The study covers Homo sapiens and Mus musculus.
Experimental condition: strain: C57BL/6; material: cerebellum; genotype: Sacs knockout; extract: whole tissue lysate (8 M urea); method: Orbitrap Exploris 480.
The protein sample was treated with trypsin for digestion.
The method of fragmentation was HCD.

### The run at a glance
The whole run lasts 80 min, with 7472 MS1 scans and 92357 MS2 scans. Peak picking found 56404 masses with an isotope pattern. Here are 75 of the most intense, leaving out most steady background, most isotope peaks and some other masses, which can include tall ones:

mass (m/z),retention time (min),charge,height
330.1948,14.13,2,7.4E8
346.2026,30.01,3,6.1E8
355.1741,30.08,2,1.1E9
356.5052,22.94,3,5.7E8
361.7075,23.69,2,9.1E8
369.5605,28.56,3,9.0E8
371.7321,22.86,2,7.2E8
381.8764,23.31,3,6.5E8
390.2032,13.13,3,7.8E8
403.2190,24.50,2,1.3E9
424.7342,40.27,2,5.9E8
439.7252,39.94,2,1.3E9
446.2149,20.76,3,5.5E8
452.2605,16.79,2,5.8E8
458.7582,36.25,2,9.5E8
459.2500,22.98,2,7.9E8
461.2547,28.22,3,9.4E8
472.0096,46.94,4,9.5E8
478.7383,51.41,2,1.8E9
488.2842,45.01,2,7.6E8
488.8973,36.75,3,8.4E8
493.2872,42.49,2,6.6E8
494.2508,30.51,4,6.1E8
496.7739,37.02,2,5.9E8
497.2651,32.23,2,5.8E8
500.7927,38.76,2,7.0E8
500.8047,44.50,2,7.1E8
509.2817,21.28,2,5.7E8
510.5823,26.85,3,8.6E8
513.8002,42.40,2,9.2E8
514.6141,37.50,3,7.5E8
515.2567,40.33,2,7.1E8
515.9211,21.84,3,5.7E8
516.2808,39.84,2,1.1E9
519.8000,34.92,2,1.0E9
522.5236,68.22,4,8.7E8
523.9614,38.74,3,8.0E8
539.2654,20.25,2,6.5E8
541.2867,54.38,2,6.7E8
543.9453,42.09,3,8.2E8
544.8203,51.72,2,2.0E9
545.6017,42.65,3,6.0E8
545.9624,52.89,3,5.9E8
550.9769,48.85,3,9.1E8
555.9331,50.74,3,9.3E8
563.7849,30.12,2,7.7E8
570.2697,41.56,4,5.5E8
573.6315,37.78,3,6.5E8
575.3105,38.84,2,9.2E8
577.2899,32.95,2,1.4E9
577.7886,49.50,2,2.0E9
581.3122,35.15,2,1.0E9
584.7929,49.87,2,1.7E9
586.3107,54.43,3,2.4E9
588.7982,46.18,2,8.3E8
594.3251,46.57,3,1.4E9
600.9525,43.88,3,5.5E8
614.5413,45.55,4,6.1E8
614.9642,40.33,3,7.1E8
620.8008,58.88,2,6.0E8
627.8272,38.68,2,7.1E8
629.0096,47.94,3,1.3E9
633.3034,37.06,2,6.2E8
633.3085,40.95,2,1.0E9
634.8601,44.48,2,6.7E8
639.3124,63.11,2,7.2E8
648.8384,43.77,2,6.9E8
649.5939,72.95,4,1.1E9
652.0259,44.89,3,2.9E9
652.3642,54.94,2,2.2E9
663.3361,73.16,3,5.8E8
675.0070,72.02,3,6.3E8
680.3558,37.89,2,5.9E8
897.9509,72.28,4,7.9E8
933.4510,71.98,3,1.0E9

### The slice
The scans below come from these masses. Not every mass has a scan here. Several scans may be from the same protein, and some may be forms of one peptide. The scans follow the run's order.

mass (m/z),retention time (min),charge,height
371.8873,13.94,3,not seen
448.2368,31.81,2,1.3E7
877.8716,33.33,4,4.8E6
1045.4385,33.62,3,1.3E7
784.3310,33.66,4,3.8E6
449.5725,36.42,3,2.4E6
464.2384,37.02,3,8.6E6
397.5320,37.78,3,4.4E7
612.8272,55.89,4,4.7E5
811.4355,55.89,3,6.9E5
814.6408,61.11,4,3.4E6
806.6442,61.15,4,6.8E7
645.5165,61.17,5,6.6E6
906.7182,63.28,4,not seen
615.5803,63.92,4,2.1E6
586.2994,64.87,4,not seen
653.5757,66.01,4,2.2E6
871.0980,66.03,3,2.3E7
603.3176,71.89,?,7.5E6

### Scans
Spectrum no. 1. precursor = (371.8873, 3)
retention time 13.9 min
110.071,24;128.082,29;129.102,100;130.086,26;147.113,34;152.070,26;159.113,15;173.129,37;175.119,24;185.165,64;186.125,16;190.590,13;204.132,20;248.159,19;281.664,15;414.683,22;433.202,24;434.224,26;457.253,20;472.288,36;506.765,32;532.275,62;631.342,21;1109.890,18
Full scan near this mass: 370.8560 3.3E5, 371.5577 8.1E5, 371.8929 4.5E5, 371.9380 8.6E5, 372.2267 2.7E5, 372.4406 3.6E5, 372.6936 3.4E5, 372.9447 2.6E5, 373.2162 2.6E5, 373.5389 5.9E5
Hits: unidentified

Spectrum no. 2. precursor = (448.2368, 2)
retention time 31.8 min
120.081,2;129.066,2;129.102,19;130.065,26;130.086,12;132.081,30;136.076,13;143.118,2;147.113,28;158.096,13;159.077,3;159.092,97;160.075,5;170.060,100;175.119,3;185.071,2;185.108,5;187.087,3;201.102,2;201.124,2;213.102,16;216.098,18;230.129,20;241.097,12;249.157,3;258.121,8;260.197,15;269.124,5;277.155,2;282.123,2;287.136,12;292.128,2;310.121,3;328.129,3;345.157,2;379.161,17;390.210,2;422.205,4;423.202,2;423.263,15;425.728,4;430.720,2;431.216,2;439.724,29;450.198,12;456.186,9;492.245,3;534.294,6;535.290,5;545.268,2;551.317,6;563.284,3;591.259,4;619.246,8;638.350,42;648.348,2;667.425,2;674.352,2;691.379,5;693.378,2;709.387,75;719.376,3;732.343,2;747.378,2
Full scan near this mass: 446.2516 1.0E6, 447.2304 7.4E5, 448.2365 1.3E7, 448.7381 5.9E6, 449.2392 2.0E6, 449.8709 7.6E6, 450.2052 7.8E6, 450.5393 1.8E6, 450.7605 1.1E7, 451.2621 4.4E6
Hits:
1) WASQYLK | almost certain, 99%
Fragment annotation: y1 147.113, y2 260.197, y3 423.263, y4 551.317, y5 638.350, y6 709.387, b2 258.121, b3 345.157, y1-H2O 129.102, y1-NH3 130.086, y4-NH3 534.294, y6-H2O 691.379, b4-NH3 456.186, b5-NH3 619.246, a2 230.129, precursor-NH3(2+) 439.724, int. AS 159.077, int. SQ 216.098, int. ASQ-H2O 269.124, int. YL 277.155, int. ASQ 287.136, int. QY 292.128, int. SQY 379.161, int. ASQY 450.198, int. SQYL 492.245, imm(Y) 136.076, imm(W) 159.092

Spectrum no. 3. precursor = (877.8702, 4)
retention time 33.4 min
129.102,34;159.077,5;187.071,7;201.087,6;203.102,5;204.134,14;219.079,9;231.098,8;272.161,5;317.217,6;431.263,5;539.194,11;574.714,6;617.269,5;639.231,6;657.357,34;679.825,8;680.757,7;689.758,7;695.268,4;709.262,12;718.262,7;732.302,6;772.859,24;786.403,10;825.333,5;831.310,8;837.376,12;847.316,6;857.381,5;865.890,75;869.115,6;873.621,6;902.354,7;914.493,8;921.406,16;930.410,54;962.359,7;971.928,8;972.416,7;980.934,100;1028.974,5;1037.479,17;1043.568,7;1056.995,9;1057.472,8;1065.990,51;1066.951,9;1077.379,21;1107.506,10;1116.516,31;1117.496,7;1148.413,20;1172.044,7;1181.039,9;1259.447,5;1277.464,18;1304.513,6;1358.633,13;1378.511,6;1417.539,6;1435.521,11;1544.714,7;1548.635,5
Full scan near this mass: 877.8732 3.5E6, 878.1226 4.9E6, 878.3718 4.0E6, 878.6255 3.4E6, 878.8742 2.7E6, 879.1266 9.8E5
Hits:
1) DMKGGQDDDDAETGLTEGEGEGEEEKEPENLGK | almost certain, 99%
Fragment annotation: y2 204.134, y3 317.217, y4 431.263, y6 657.357, y7 786.403, y8 914.493, y12 1358.633, y12(2+) 679.825, y14 1544.714, y14(2+) 772.859, y15(2+) 837.376, y16(2+) 865.890, y17(2+) 930.410, y18(2+) 980.934, y19(2+) 1037.479, y20(2+) 1065.990, y21(2+) 1116.516, y22(2+) 1181.039, b6 617.269, b7 732.302, b8 847.316, b9 962.359, b10 1077.379, b10(2+) 539.194, b11 1148.413, b11(2+) 574.714, b12 1277.464, b12(2+) 639.231, b13 1378.511, b13(2+) 689.758, b14 1435.521, b14(2+) 718.262, b15 1548.635, b16(2+) 825.333, y1-H2O 129.102, y16-NH3(2+) 857.381, y17-H2O(2+) 921.406, y18-H2O(2+) 971.928, y18-NH3(2+) 972.416, y19-NH3(2+) 1028.974, y20-H2O(2+) 1056.995, y20-NH3(2+) 1057.472, y21-H2O(2+) 1107.506, y22-H2O(2+) 1172.044, b12-H2O 1259.447, b13-H2O(2+) 680.757, b14-H2O 1417.539, b14-H2O(2+) 709.262, a2 219.079, precursor-NH3(4+) 873.621, int. TG 159.077, int. DA 187.071, int. AE 201.087, int. ET-CO 203.102, int. ET 231.098, int. TGL 272.161

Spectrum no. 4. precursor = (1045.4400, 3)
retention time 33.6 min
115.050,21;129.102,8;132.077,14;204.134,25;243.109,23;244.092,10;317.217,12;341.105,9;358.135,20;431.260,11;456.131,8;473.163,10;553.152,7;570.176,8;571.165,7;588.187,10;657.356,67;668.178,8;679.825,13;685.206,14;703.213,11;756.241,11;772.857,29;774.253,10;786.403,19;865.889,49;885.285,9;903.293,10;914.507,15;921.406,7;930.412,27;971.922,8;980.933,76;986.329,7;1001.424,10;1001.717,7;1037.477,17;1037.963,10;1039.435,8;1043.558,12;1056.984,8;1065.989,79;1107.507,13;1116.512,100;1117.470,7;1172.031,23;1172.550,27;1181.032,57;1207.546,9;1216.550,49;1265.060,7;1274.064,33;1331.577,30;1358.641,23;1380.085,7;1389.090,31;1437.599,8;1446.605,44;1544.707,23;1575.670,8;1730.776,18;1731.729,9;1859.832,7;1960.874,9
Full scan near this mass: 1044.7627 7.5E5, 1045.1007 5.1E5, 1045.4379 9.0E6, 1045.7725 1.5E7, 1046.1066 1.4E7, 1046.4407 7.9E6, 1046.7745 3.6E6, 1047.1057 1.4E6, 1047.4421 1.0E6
Against scan 3, the neutral mass is about 374.15 Da lighter. Recurring here: scan 3's y14(2+), y16(2+), y17(2+), y18(2+), y19(2+), y20(2+), y21(2+) and y22(2+). Moved by the same mass: scan 3's b6 to 243.109 (b3 here), b8 to 473.163 (b5 here), b10 to 703.213 (b7 here), b11 to 774.253 (b8 here), b12 to 903.293 (b9 here).
Hits:
1) GGQDDDDAETGLTEGEGEGEEEKEPENLGK | almost certain, 99%
Fragment annotation: y2 204.134, y3 317.217, y4 431.260, y6 657.356, y7 786.403, y12 1358.641, y12(2+) 679.825, y14 1544.707, y14(2+) 772.857, y16 1730.776, y16(2+) 865.889, y17(2+) 930.412, y18 1960.874, y18(2+) 980.933, y19(2+) 1037.477, y20(2+) 1065.989, y21(2+) 1116.512, y22(2+) 1181.032, y23(2+) 1216.550, y24(2+) 1274.064, y25(2+) 1331.577, y26(2+) 1389.090, y27(2+) 1446.605, b2 115.050, b3 243.109, b4 358.135, b5 473.163, b6 588.187, b7 703.213, b8 774.253, b9 903.293, y1-H2O 129.102, y17-H2O(2+) 921.406, y18-H2O(2+) 971.922, y20-H2O(2+) 1056.984, y21-H2O(2+) 1107.507, y22-H2O(2+) 1172.031, y23-H2O(2+) 1207.546, y24-H2O(2+) 1265.060, y26-H2O(2+) 1380.085, y27-H2O(2+) 1437.599, b5-NH3 456.131, b6-H2O 570.176, b6-NH3 571.165, b7-H2O 685.206, b8-H2O 756.241, b9-H2O 885.285, b10-H2O 986.329, precursor-H2O(3+) 1039.435, int. QD 244.092

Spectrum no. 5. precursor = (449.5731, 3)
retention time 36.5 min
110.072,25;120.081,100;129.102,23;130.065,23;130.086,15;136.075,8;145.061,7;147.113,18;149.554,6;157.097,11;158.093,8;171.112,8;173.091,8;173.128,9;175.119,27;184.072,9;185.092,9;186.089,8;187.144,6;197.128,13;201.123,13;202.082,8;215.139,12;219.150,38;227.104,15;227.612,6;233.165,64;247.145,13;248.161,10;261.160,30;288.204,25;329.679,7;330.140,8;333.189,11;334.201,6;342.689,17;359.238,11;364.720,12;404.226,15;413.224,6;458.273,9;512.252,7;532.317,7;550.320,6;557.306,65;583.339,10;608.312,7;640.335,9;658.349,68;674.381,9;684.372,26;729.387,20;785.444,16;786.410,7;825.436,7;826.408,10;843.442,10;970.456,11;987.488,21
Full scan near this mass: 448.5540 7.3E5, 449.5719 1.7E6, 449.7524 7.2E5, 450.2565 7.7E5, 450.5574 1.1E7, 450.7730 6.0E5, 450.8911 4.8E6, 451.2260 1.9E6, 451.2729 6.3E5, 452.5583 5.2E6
Hits:
1) IFVGSNATGT[-18.0106]ELR | more likely than not, 65%
2) IFVGSNATGTE[-18.0106]LR | less likely, 25%
The peaks do not settle the modification site.
Fragment annotation (top candidate): y1 175.119, y2 288.204, y5 557.306, y6 658.349, y6(2+) 329.679, y7 729.387, y8 843.442, y10 987.488, b2 261.160, y1-NH3 158.093, y6-H2O 640.335, y8-NH3 826.408, y10-NH3 970.456, y12-H2O(2+) 608.312, a2 233.165, int. VG-CO 129.102, int. GS 145.061, int. VG 157.097, int. AT 173.091, int. SN-H2O 184.072, int. NA 186.089, int. SN 202.082, int. FV-CO 219.150, int. FV 247.145, int. GSNA 330.140, imm(F) 120.081

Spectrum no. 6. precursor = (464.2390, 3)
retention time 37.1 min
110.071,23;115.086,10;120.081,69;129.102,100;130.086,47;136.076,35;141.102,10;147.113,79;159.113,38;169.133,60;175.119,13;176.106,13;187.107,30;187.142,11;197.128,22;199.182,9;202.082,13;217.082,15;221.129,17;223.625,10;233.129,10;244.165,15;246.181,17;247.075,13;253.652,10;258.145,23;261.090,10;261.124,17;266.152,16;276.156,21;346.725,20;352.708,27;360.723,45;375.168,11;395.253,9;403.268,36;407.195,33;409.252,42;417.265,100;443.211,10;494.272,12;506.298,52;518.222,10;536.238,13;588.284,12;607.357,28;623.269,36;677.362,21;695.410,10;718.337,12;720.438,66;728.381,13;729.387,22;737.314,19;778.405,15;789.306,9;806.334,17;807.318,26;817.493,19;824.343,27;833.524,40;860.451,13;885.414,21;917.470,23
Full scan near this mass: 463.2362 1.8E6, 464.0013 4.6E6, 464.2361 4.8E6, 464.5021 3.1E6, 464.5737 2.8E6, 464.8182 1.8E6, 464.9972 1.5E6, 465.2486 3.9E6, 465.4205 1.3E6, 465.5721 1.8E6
Hits:
1) KMDVGGLS[-18.0106]DPYVK | about even, 50%
2) KMDVGGLSD[-18.0106]PYVK | about even, 40%
The peaks do not settle the modification site.
Fragment annotation (top candidate): y1 147.113, y2 246.181, y4 506.298, y4(2+) 253.652, y8 860.451, y9 917.470, b3 375.168, b6 588.284, b9 885.414, b9(2+) 443.211, y1-H2O 129.102, y1-NH3 130.086, imm(Y) 136.076

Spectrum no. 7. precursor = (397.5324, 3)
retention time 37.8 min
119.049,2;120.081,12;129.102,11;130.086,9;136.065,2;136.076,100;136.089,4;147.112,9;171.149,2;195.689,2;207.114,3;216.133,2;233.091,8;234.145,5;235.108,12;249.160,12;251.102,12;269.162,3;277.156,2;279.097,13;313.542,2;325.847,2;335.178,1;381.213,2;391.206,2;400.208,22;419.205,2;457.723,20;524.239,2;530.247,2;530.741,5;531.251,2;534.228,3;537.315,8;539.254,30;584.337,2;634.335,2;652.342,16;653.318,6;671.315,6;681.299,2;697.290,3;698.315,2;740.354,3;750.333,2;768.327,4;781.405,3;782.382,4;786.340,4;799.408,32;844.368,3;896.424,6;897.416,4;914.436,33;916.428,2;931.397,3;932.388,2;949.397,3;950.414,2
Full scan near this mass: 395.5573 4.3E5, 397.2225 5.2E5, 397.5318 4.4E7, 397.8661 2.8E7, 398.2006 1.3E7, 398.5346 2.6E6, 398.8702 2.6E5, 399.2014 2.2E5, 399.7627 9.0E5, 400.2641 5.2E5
Hits:
1) IYDFDRFSK | almost certain, 99%
Fragment annotation: y1 147.112, y2 234.145, y3 381.213, y4 537.315, y4(2+) 269.162, y5 652.342, y6 799.408, y6(2+) 400.208, y7 914.436, y7(2+) 457.723, b2 277.156, b4 539.254, y1-H2O 129.102, y1-NH3 130.086, y2-H2O 216.133, y5-H2O 634.335, y6-H2O 781.405, y6-NH3 782.382, y6-H2O(2+) 391.206, y7-H2O 896.424, y7-NH3 897.416, y8-H2O(2+) 530.247, y8-NH3(2+) 530.741, a2 249.160, int. FS-CO 207.114, int. FS 235.108, int. YD-CO 251.102, int. YD 279.097, int. FDR 419.205, int. DFDR 534.228, imm(F) 120.081, imm(Y) 136.076

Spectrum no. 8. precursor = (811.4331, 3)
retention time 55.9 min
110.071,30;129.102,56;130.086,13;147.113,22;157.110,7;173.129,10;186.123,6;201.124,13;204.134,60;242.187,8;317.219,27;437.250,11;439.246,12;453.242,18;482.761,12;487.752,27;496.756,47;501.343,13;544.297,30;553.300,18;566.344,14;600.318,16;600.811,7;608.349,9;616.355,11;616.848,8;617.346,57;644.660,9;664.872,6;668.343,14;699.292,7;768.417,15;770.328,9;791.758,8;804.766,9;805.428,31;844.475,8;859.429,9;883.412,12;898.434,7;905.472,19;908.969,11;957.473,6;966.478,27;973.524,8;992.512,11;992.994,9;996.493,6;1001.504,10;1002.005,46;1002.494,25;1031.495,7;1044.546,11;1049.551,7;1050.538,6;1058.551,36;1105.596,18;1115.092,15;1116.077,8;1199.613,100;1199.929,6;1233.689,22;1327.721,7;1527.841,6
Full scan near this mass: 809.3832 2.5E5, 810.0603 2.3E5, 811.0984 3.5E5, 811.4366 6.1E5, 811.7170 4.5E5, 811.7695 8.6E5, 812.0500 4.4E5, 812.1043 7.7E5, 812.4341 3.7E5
Hits:
1) RPIAQW[+15.9949]HSLKPEEEVDALLGK | highly likely, 85%
Fragment annotation: y1 147.113, y2 204.134, y3 317.219, y5 501.343, y6 616.355, y8 844.475, y9 973.524, y11 1199.613, y11(2+) 600.318, y12 1327.721, y14 1527.841, b5 566.344, b6 768.417, b7 905.472, b7(2+) 453.242, b8 992.512, b8(2+) 496.756, b9 1105.596, b9(2+) 553.300, b10 1233.689, b10(2+) 617.346, b14(2+) 859.429, b15(2+) 908.969, b16(2+) 966.478, b17(2+) 1002.005, b18(2+) 1058.551, b19(2+) 1115.092, y1-H2O 129.102, y1-NH3 130.086, y2-H2O 186.123, b8-H2O(2+) 487.752, b9-H2O(2+) 544.297, b10-H2O(2+) 608.349, b16-H2O(2+) 957.473, b17-H2O(2+) 992.994, b18-H2O(2+) 1049.551, precursor-H2O(3+) 805.428, int. SL-CO 173.129, int. SL 201.124, int. LK 242.187, imm(H) 110.071

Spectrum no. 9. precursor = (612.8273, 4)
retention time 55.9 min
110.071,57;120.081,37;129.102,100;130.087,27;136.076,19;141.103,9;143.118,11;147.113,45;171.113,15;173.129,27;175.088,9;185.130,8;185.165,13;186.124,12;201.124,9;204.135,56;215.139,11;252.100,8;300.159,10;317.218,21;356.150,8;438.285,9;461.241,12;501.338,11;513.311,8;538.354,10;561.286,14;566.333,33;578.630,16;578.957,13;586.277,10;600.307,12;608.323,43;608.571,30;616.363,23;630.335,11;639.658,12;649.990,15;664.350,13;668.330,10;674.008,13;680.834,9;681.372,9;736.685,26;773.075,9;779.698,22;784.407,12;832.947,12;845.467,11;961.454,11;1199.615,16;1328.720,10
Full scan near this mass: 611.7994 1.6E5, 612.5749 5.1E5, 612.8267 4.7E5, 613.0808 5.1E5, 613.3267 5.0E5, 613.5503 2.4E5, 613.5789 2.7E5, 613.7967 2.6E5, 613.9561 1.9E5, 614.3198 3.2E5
Relative to scan 8, the neutral mass is about 16.00 Da heavier. The peaks in common include scan 8's b5, y1, y2, y3, y5, y6, y11 and y11(2+). Shifted by that mass, divided by the ion's charge: scan 8's b6 to 784.407, b7(2+) to 461.241.
Hits:
1) RPIAQW[+31.9898]HSLKPEEEVDALLGK | highly likely, 90%
Fragment annotation: y1 147.113, y2 204.135, y3 317.218, y5 501.338, y6 616.363, y11 1199.615, y11(2+) 600.307, y12(2+) 664.350, y15(2+) 832.947, b4 438.285, b5 566.333, b6 784.407, b7(2+) 461.241, b9(2+) 561.286, b14(3+) 578.630, b16(3+) 649.990, y1-H2O 129.102, y1-NH3 130.087, y2-H2O 186.124, b11-H2O 1328.720, precursor-H2O(4+) 608.323, precursor-NH3(4+) 608.571, int. LG-CO 143.118, int. LG 171.113, int. SL-CO 173.129, int. IA 185.130, int. SL 201.124, imm(H) 110.071

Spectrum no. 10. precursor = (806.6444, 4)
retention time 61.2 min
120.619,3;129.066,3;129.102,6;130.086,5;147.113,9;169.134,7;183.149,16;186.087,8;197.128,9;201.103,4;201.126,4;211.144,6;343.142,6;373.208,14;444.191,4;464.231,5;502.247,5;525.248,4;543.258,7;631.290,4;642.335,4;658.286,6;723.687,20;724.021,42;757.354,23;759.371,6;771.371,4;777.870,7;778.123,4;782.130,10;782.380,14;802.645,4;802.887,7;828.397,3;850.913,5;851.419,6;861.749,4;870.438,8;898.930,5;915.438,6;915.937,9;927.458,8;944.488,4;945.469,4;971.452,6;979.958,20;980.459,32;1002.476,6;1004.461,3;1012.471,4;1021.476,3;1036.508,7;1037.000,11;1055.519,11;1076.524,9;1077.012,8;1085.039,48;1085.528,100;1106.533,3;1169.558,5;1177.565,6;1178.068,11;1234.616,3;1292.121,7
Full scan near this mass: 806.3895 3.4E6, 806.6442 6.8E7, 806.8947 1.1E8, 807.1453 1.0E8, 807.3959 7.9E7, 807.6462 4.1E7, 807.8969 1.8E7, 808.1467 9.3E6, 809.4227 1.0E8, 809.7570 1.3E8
Hits:
1) VPMNTVDLGQPIEEWRDLQGGEKEEPEK | almost certain, 99%
Fragment annotation: y1 147.113, y3 373.208, y4 502.247, y5 631.290, y9 1002.476, y14(2+) 850.913, y15(2+) 915.438, y16(2+) 979.958, y17(2+) 1036.508, y18(2+) 1085.039, y18(3+) 723.687, y20(2+) 1177.565, b2 197.128, b5 543.258, b6 642.335, b7 757.354, b8 870.438, b9 927.458, b10 1055.519, y1-H2O 129.102, y1-NH3 130.086, y8-H2O(2+) 464.231, y16-NH3(2+) 971.452, y18-NH3(2+) 1076.524, b5-H2O 525.248, a2 169.134, int. PMN 343.142, int. PMNT 444.191, int. PMNTVD 658.286, y18(3+) iso1 724.021, y14(2+) iso1 851.419, y15(2+) iso1 915.937, y16(2+) iso1 980.459, y20(2+) iso1 1178.068

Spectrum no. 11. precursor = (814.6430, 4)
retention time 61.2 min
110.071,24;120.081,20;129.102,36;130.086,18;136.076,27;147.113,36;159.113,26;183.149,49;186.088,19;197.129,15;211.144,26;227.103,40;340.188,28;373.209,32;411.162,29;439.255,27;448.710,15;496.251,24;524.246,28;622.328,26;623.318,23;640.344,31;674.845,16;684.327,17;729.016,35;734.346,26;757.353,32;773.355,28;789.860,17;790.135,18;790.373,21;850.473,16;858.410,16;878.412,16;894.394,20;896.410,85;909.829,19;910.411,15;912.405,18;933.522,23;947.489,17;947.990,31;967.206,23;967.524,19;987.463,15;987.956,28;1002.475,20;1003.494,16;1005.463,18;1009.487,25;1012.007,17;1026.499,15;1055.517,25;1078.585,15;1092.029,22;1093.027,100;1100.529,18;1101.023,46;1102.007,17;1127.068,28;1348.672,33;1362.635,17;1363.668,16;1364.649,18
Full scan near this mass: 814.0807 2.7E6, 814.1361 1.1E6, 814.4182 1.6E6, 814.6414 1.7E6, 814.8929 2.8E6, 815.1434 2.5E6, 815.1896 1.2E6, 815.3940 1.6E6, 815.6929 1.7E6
Hits:
1) VPMNTVDLGQPIEEW[+31.9898]RDLQGGEKEEPEK | less likely, 35%
Fragment annotation: y1 147.113, y3 373.209, y9 1002.475, y18(2+) 1101.023, y18(3+) 734.346, b2 197.129, b7 757.353, b10 1055.517, y1-H2O 129.102, y1-NH3 130.086

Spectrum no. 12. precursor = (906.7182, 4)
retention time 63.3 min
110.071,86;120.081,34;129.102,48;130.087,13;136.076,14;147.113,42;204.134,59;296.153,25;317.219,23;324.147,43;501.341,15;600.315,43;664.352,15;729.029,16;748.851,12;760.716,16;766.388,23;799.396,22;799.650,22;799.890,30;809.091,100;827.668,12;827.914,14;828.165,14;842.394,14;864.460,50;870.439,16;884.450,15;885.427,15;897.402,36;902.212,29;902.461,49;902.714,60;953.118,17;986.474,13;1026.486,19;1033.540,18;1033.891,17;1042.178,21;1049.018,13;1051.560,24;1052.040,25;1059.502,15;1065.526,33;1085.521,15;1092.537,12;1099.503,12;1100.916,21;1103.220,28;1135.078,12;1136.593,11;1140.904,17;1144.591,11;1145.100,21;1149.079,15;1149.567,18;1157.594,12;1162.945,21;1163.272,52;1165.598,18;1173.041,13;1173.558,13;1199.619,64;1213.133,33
Relative to scan 9, this peptide measures about 1175.56 Da heavier. Shared peaks include that scan's y1, y2, y3, y5, y11, y11(2+) and y12(2+). Shifted by that mass, divided by the ion's charge: scan 9's b7(2+) to 1049.018 (b17(2+) here), b9(2+) to 1149.079 (b19(2+) here).
Hits:
1) HWSDMLANPRRPIAQWHSLKPEEEVDALLGK | highly likely, 90%
Fragment annotation: y1 147.113, y2 204.134, y3 317.219, y5 501.341, y11 1199.619, y11(2+) 600.315, y12(2+) 664.352, y27(3+) 1033.540, y29(3+) 1100.916, y30(3+) 1162.945, b2 324.147, b17(2+) 1049.018, b18(2+) 1092.537, b19(2+) 1149.079, b19(3+) 766.388, b20(2+) 1213.133, b20(3+) 809.091, b22(3+) 884.450, b27(3+) 1065.526, b28(3+) 1103.220, b29(3+) 1140.904, y1-H2O 129.102, y1-NH3 130.087, y10-NH3 1085.521, a2 296.153, precursor-H2O(4+) 902.212, precursor-NH3(4+) 902.461, imm(H) 110.071, precursor-NH3(4+) iso1 902.714, y30(3+) iso1 1163.272

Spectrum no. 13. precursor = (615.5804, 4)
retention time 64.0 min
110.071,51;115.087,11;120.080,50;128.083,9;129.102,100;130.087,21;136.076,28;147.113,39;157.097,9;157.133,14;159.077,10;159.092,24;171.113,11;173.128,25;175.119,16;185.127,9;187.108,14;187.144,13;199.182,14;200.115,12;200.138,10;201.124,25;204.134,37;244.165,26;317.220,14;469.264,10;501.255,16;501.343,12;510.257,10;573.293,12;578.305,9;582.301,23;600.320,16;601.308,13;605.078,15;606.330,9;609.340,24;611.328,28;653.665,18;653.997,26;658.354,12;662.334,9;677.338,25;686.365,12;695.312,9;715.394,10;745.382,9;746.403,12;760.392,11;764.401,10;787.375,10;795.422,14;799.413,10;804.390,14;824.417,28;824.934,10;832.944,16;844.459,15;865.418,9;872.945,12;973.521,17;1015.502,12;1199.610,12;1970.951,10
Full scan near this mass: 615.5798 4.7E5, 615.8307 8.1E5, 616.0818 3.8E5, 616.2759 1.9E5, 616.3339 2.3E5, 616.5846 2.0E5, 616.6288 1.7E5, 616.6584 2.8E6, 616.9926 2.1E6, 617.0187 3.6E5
Compared with scan 9, the neutral mass is about 11.01 Da heavier. Shared peaks include scan 9's y1, y2, y3, y5, y11, y11(2+) and y15(2+). Moved by the same mass, divided by the ion's charge: that scan's b6 to 795.422, b14(3+) to 582.301, b16(3+) to 653.665.
Hits:
1) [+43.0058]-RPIAQWHSLKPEEEVDALLGK | more likely than not, 80%
Fragment annotation: y1 147.113, y2 204.134, y3 317.220, y5 501.343, y9 973.521, y11 1199.610, y11(2+) 600.320, y15(2+) 832.944, b1 200.115, b5 609.340, b6 795.422, b8(2+) 510.257, b14(2+) 872.945, b14(3+) 582.301, b16(3+) 653.665, b17(2+) 1015.502, b17(3+) 677.338, y1-H2O 129.102, y1-NH3 130.087, y2-NH3 187.108, y15-NH3(2+) 824.417, b8-H2O(2+) 501.255, b13-H2O(2+) 799.413, precursor-NH3(4+) 611.328, int. IA-CO 157.133, int. LG 171.113, int. SL-CO 173.128, int. IA 185.127, int. SL 201.124, imm(H) 110.071, imm(W) 159.092, b16(3+) iso1 653.997

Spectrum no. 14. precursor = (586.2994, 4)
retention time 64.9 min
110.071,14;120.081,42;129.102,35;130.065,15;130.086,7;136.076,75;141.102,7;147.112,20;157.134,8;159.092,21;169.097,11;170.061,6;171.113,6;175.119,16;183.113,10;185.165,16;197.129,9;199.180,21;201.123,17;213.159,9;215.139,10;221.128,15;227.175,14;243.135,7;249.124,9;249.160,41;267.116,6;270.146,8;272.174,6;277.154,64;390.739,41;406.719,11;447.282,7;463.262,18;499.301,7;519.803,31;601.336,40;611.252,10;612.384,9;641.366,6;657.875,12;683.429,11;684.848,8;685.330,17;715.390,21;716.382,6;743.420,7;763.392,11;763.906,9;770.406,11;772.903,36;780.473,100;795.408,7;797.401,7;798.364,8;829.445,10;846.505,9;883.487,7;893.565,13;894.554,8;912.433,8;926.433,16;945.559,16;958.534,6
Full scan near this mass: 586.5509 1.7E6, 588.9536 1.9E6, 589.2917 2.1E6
Hits:
1) WNQQQLDDLYLIAIC[+57.0215]HRR | almost certain, 99%
Fragment annotation: y1 175.119, y6(2+) 406.719, y7(2+) 463.262, y8(2+) 519.803, y9(2+) 601.336, y10(2+) 657.875, y11(2+) 715.390, y12(2+) 772.903, y13(2+) 829.445, y6-NH3 795.408, imm(H) 110.071, imm(Y) 136.076, imm(W) 159.092

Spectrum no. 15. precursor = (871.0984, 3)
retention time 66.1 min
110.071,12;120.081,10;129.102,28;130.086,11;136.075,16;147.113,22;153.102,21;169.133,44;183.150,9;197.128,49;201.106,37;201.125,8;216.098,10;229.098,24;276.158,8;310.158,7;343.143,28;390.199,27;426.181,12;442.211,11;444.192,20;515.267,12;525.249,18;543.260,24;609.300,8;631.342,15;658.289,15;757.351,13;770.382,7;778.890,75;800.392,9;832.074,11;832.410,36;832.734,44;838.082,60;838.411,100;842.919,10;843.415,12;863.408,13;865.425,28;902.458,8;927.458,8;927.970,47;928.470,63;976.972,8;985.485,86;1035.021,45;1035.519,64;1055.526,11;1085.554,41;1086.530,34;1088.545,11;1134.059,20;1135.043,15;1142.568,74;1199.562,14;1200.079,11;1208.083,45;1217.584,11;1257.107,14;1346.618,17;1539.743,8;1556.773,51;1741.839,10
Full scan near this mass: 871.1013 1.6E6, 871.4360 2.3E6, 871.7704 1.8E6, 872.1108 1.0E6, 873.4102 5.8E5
Relative to scan 10, this peptide measures about 612.28 Da lighter. Recurring here: that scan's b2, b5, b7, b9, b10 and y1. Moved by the same mass, divided by the ion's charge: scan 10's y9 to 390.199 (y4 here), y15(2+) to 609.300 (y10(2+) here), y18(2+) to 778.890 (y13(2+) here).
Hits:
1) VPMNTVDLGQPIEEWRDLQGGEK | almost certain, 99%
Fragment annotation: y1 147.113, y2 276.158, y4 390.199, y6 631.342, y8 902.458, y9 1088.545, y10 1217.584, y10(2+) 609.300, y11 1346.618, y13 1556.773, y13(2+) 778.890, y14(2+) 842.919, y15 1741.839, y16(2+) 927.970, y17(2+) 985.485, y18(2+) 1035.021, y19(2+) 1085.554, y20(2+) 1142.568, y21(2+) 1208.083, y22(3+) 838.082, b2 197.128, b4 442.211, b5 543.260, b7 757.351, b9 927.458, b10 1055.526, y1-H2O 129.102, y1-NH3 130.086, y10-H2O 1199.562, y13-NH3 1539.743, y13-NH3(2+) 770.382, y17-NH3(2+) 976.972, y20-NH3(2+) 1134.059, b3-H2O 310.158, b5-H2O 525.249, a2 169.133, a5 515.267, precursor-NH3(3+) 865.425, int. TV 201.125, int. NT 216.098, int. PMN 343.143, int. PMNT 444.192, int. PMNTVD 658.289, y22(3+) iso1 838.411, y14(2+) iso1 843.415, y16(2+) iso1 928.470, y18(2+) iso1 1035.519

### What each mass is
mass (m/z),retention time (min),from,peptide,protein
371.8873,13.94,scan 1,unknown,-
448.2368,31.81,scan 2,WASQYLK,Erp29
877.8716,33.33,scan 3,DMKGGQDDDDAETGLTEGEGEGEEEKEPENLGK,Syt2
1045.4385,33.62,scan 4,GGQDDDDAETGLTEGEGEGEEEKEPENLGK,Syt2
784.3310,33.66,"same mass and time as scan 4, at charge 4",GGQDDDDAETGLTEGEGEGEEEKEPENLGK,Syt2
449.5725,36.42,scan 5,IFVGSNATGT[-18.0106]ELR (site uncertain),Syt2
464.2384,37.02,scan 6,KMDVGGLS[-18.0106]DPYVK (site uncertain),Syt2 (or a close relative)
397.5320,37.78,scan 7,IYDFDRFSK,Syt2
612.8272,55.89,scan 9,RPIAQW[+31.9898]HSLKPEEEVDALLGK,Syt2
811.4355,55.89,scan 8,RPIAQW[+15.9949]HSLKPEEEVDALLGK,Syt2
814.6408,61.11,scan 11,VPMNTVDLGQPIEEW[+31.9898]RDLQGGEKEEPEK (only a guess),"Syt2, if the peptide is right"
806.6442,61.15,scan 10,VPMNTVDLGQPIEEWRDLQGGEKEEPEK,Syt2
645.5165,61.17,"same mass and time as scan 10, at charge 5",VPMNTVDLGQPIEEWRDLQGGEKEEPEK,Syt2
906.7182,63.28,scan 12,HWSDMLANPRRPIAQWHSLKPEEEVDALLGK,Syt2
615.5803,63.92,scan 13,[+43.0058]-RPIAQWHSLKPEEEVDALLGK (uncertain),"Syt2, if the peptide is right"
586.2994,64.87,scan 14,WNQQQLDDLYLIAIC[+57.0215]HRR,Dcps
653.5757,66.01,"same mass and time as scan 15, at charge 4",VPMNTVDLGQPIEEWRDLQGGEK,Syt2
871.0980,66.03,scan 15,VPMNTVDLGQPIEEWRDLQGGEK,Syt2
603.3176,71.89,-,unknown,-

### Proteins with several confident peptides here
- Scans 3, 4, 5, 6, 7, 8, 9, 10, 12 and 15: 9 peptides of Synaptotagmin-2 (Syt2, P46097). These scans cover residues 113-145, 229-237, 246-273, 302-314 and 377-420 of its 422 residues. 1 of the peptides could also come from a close relative. Scans 11 and 13 may belong here too.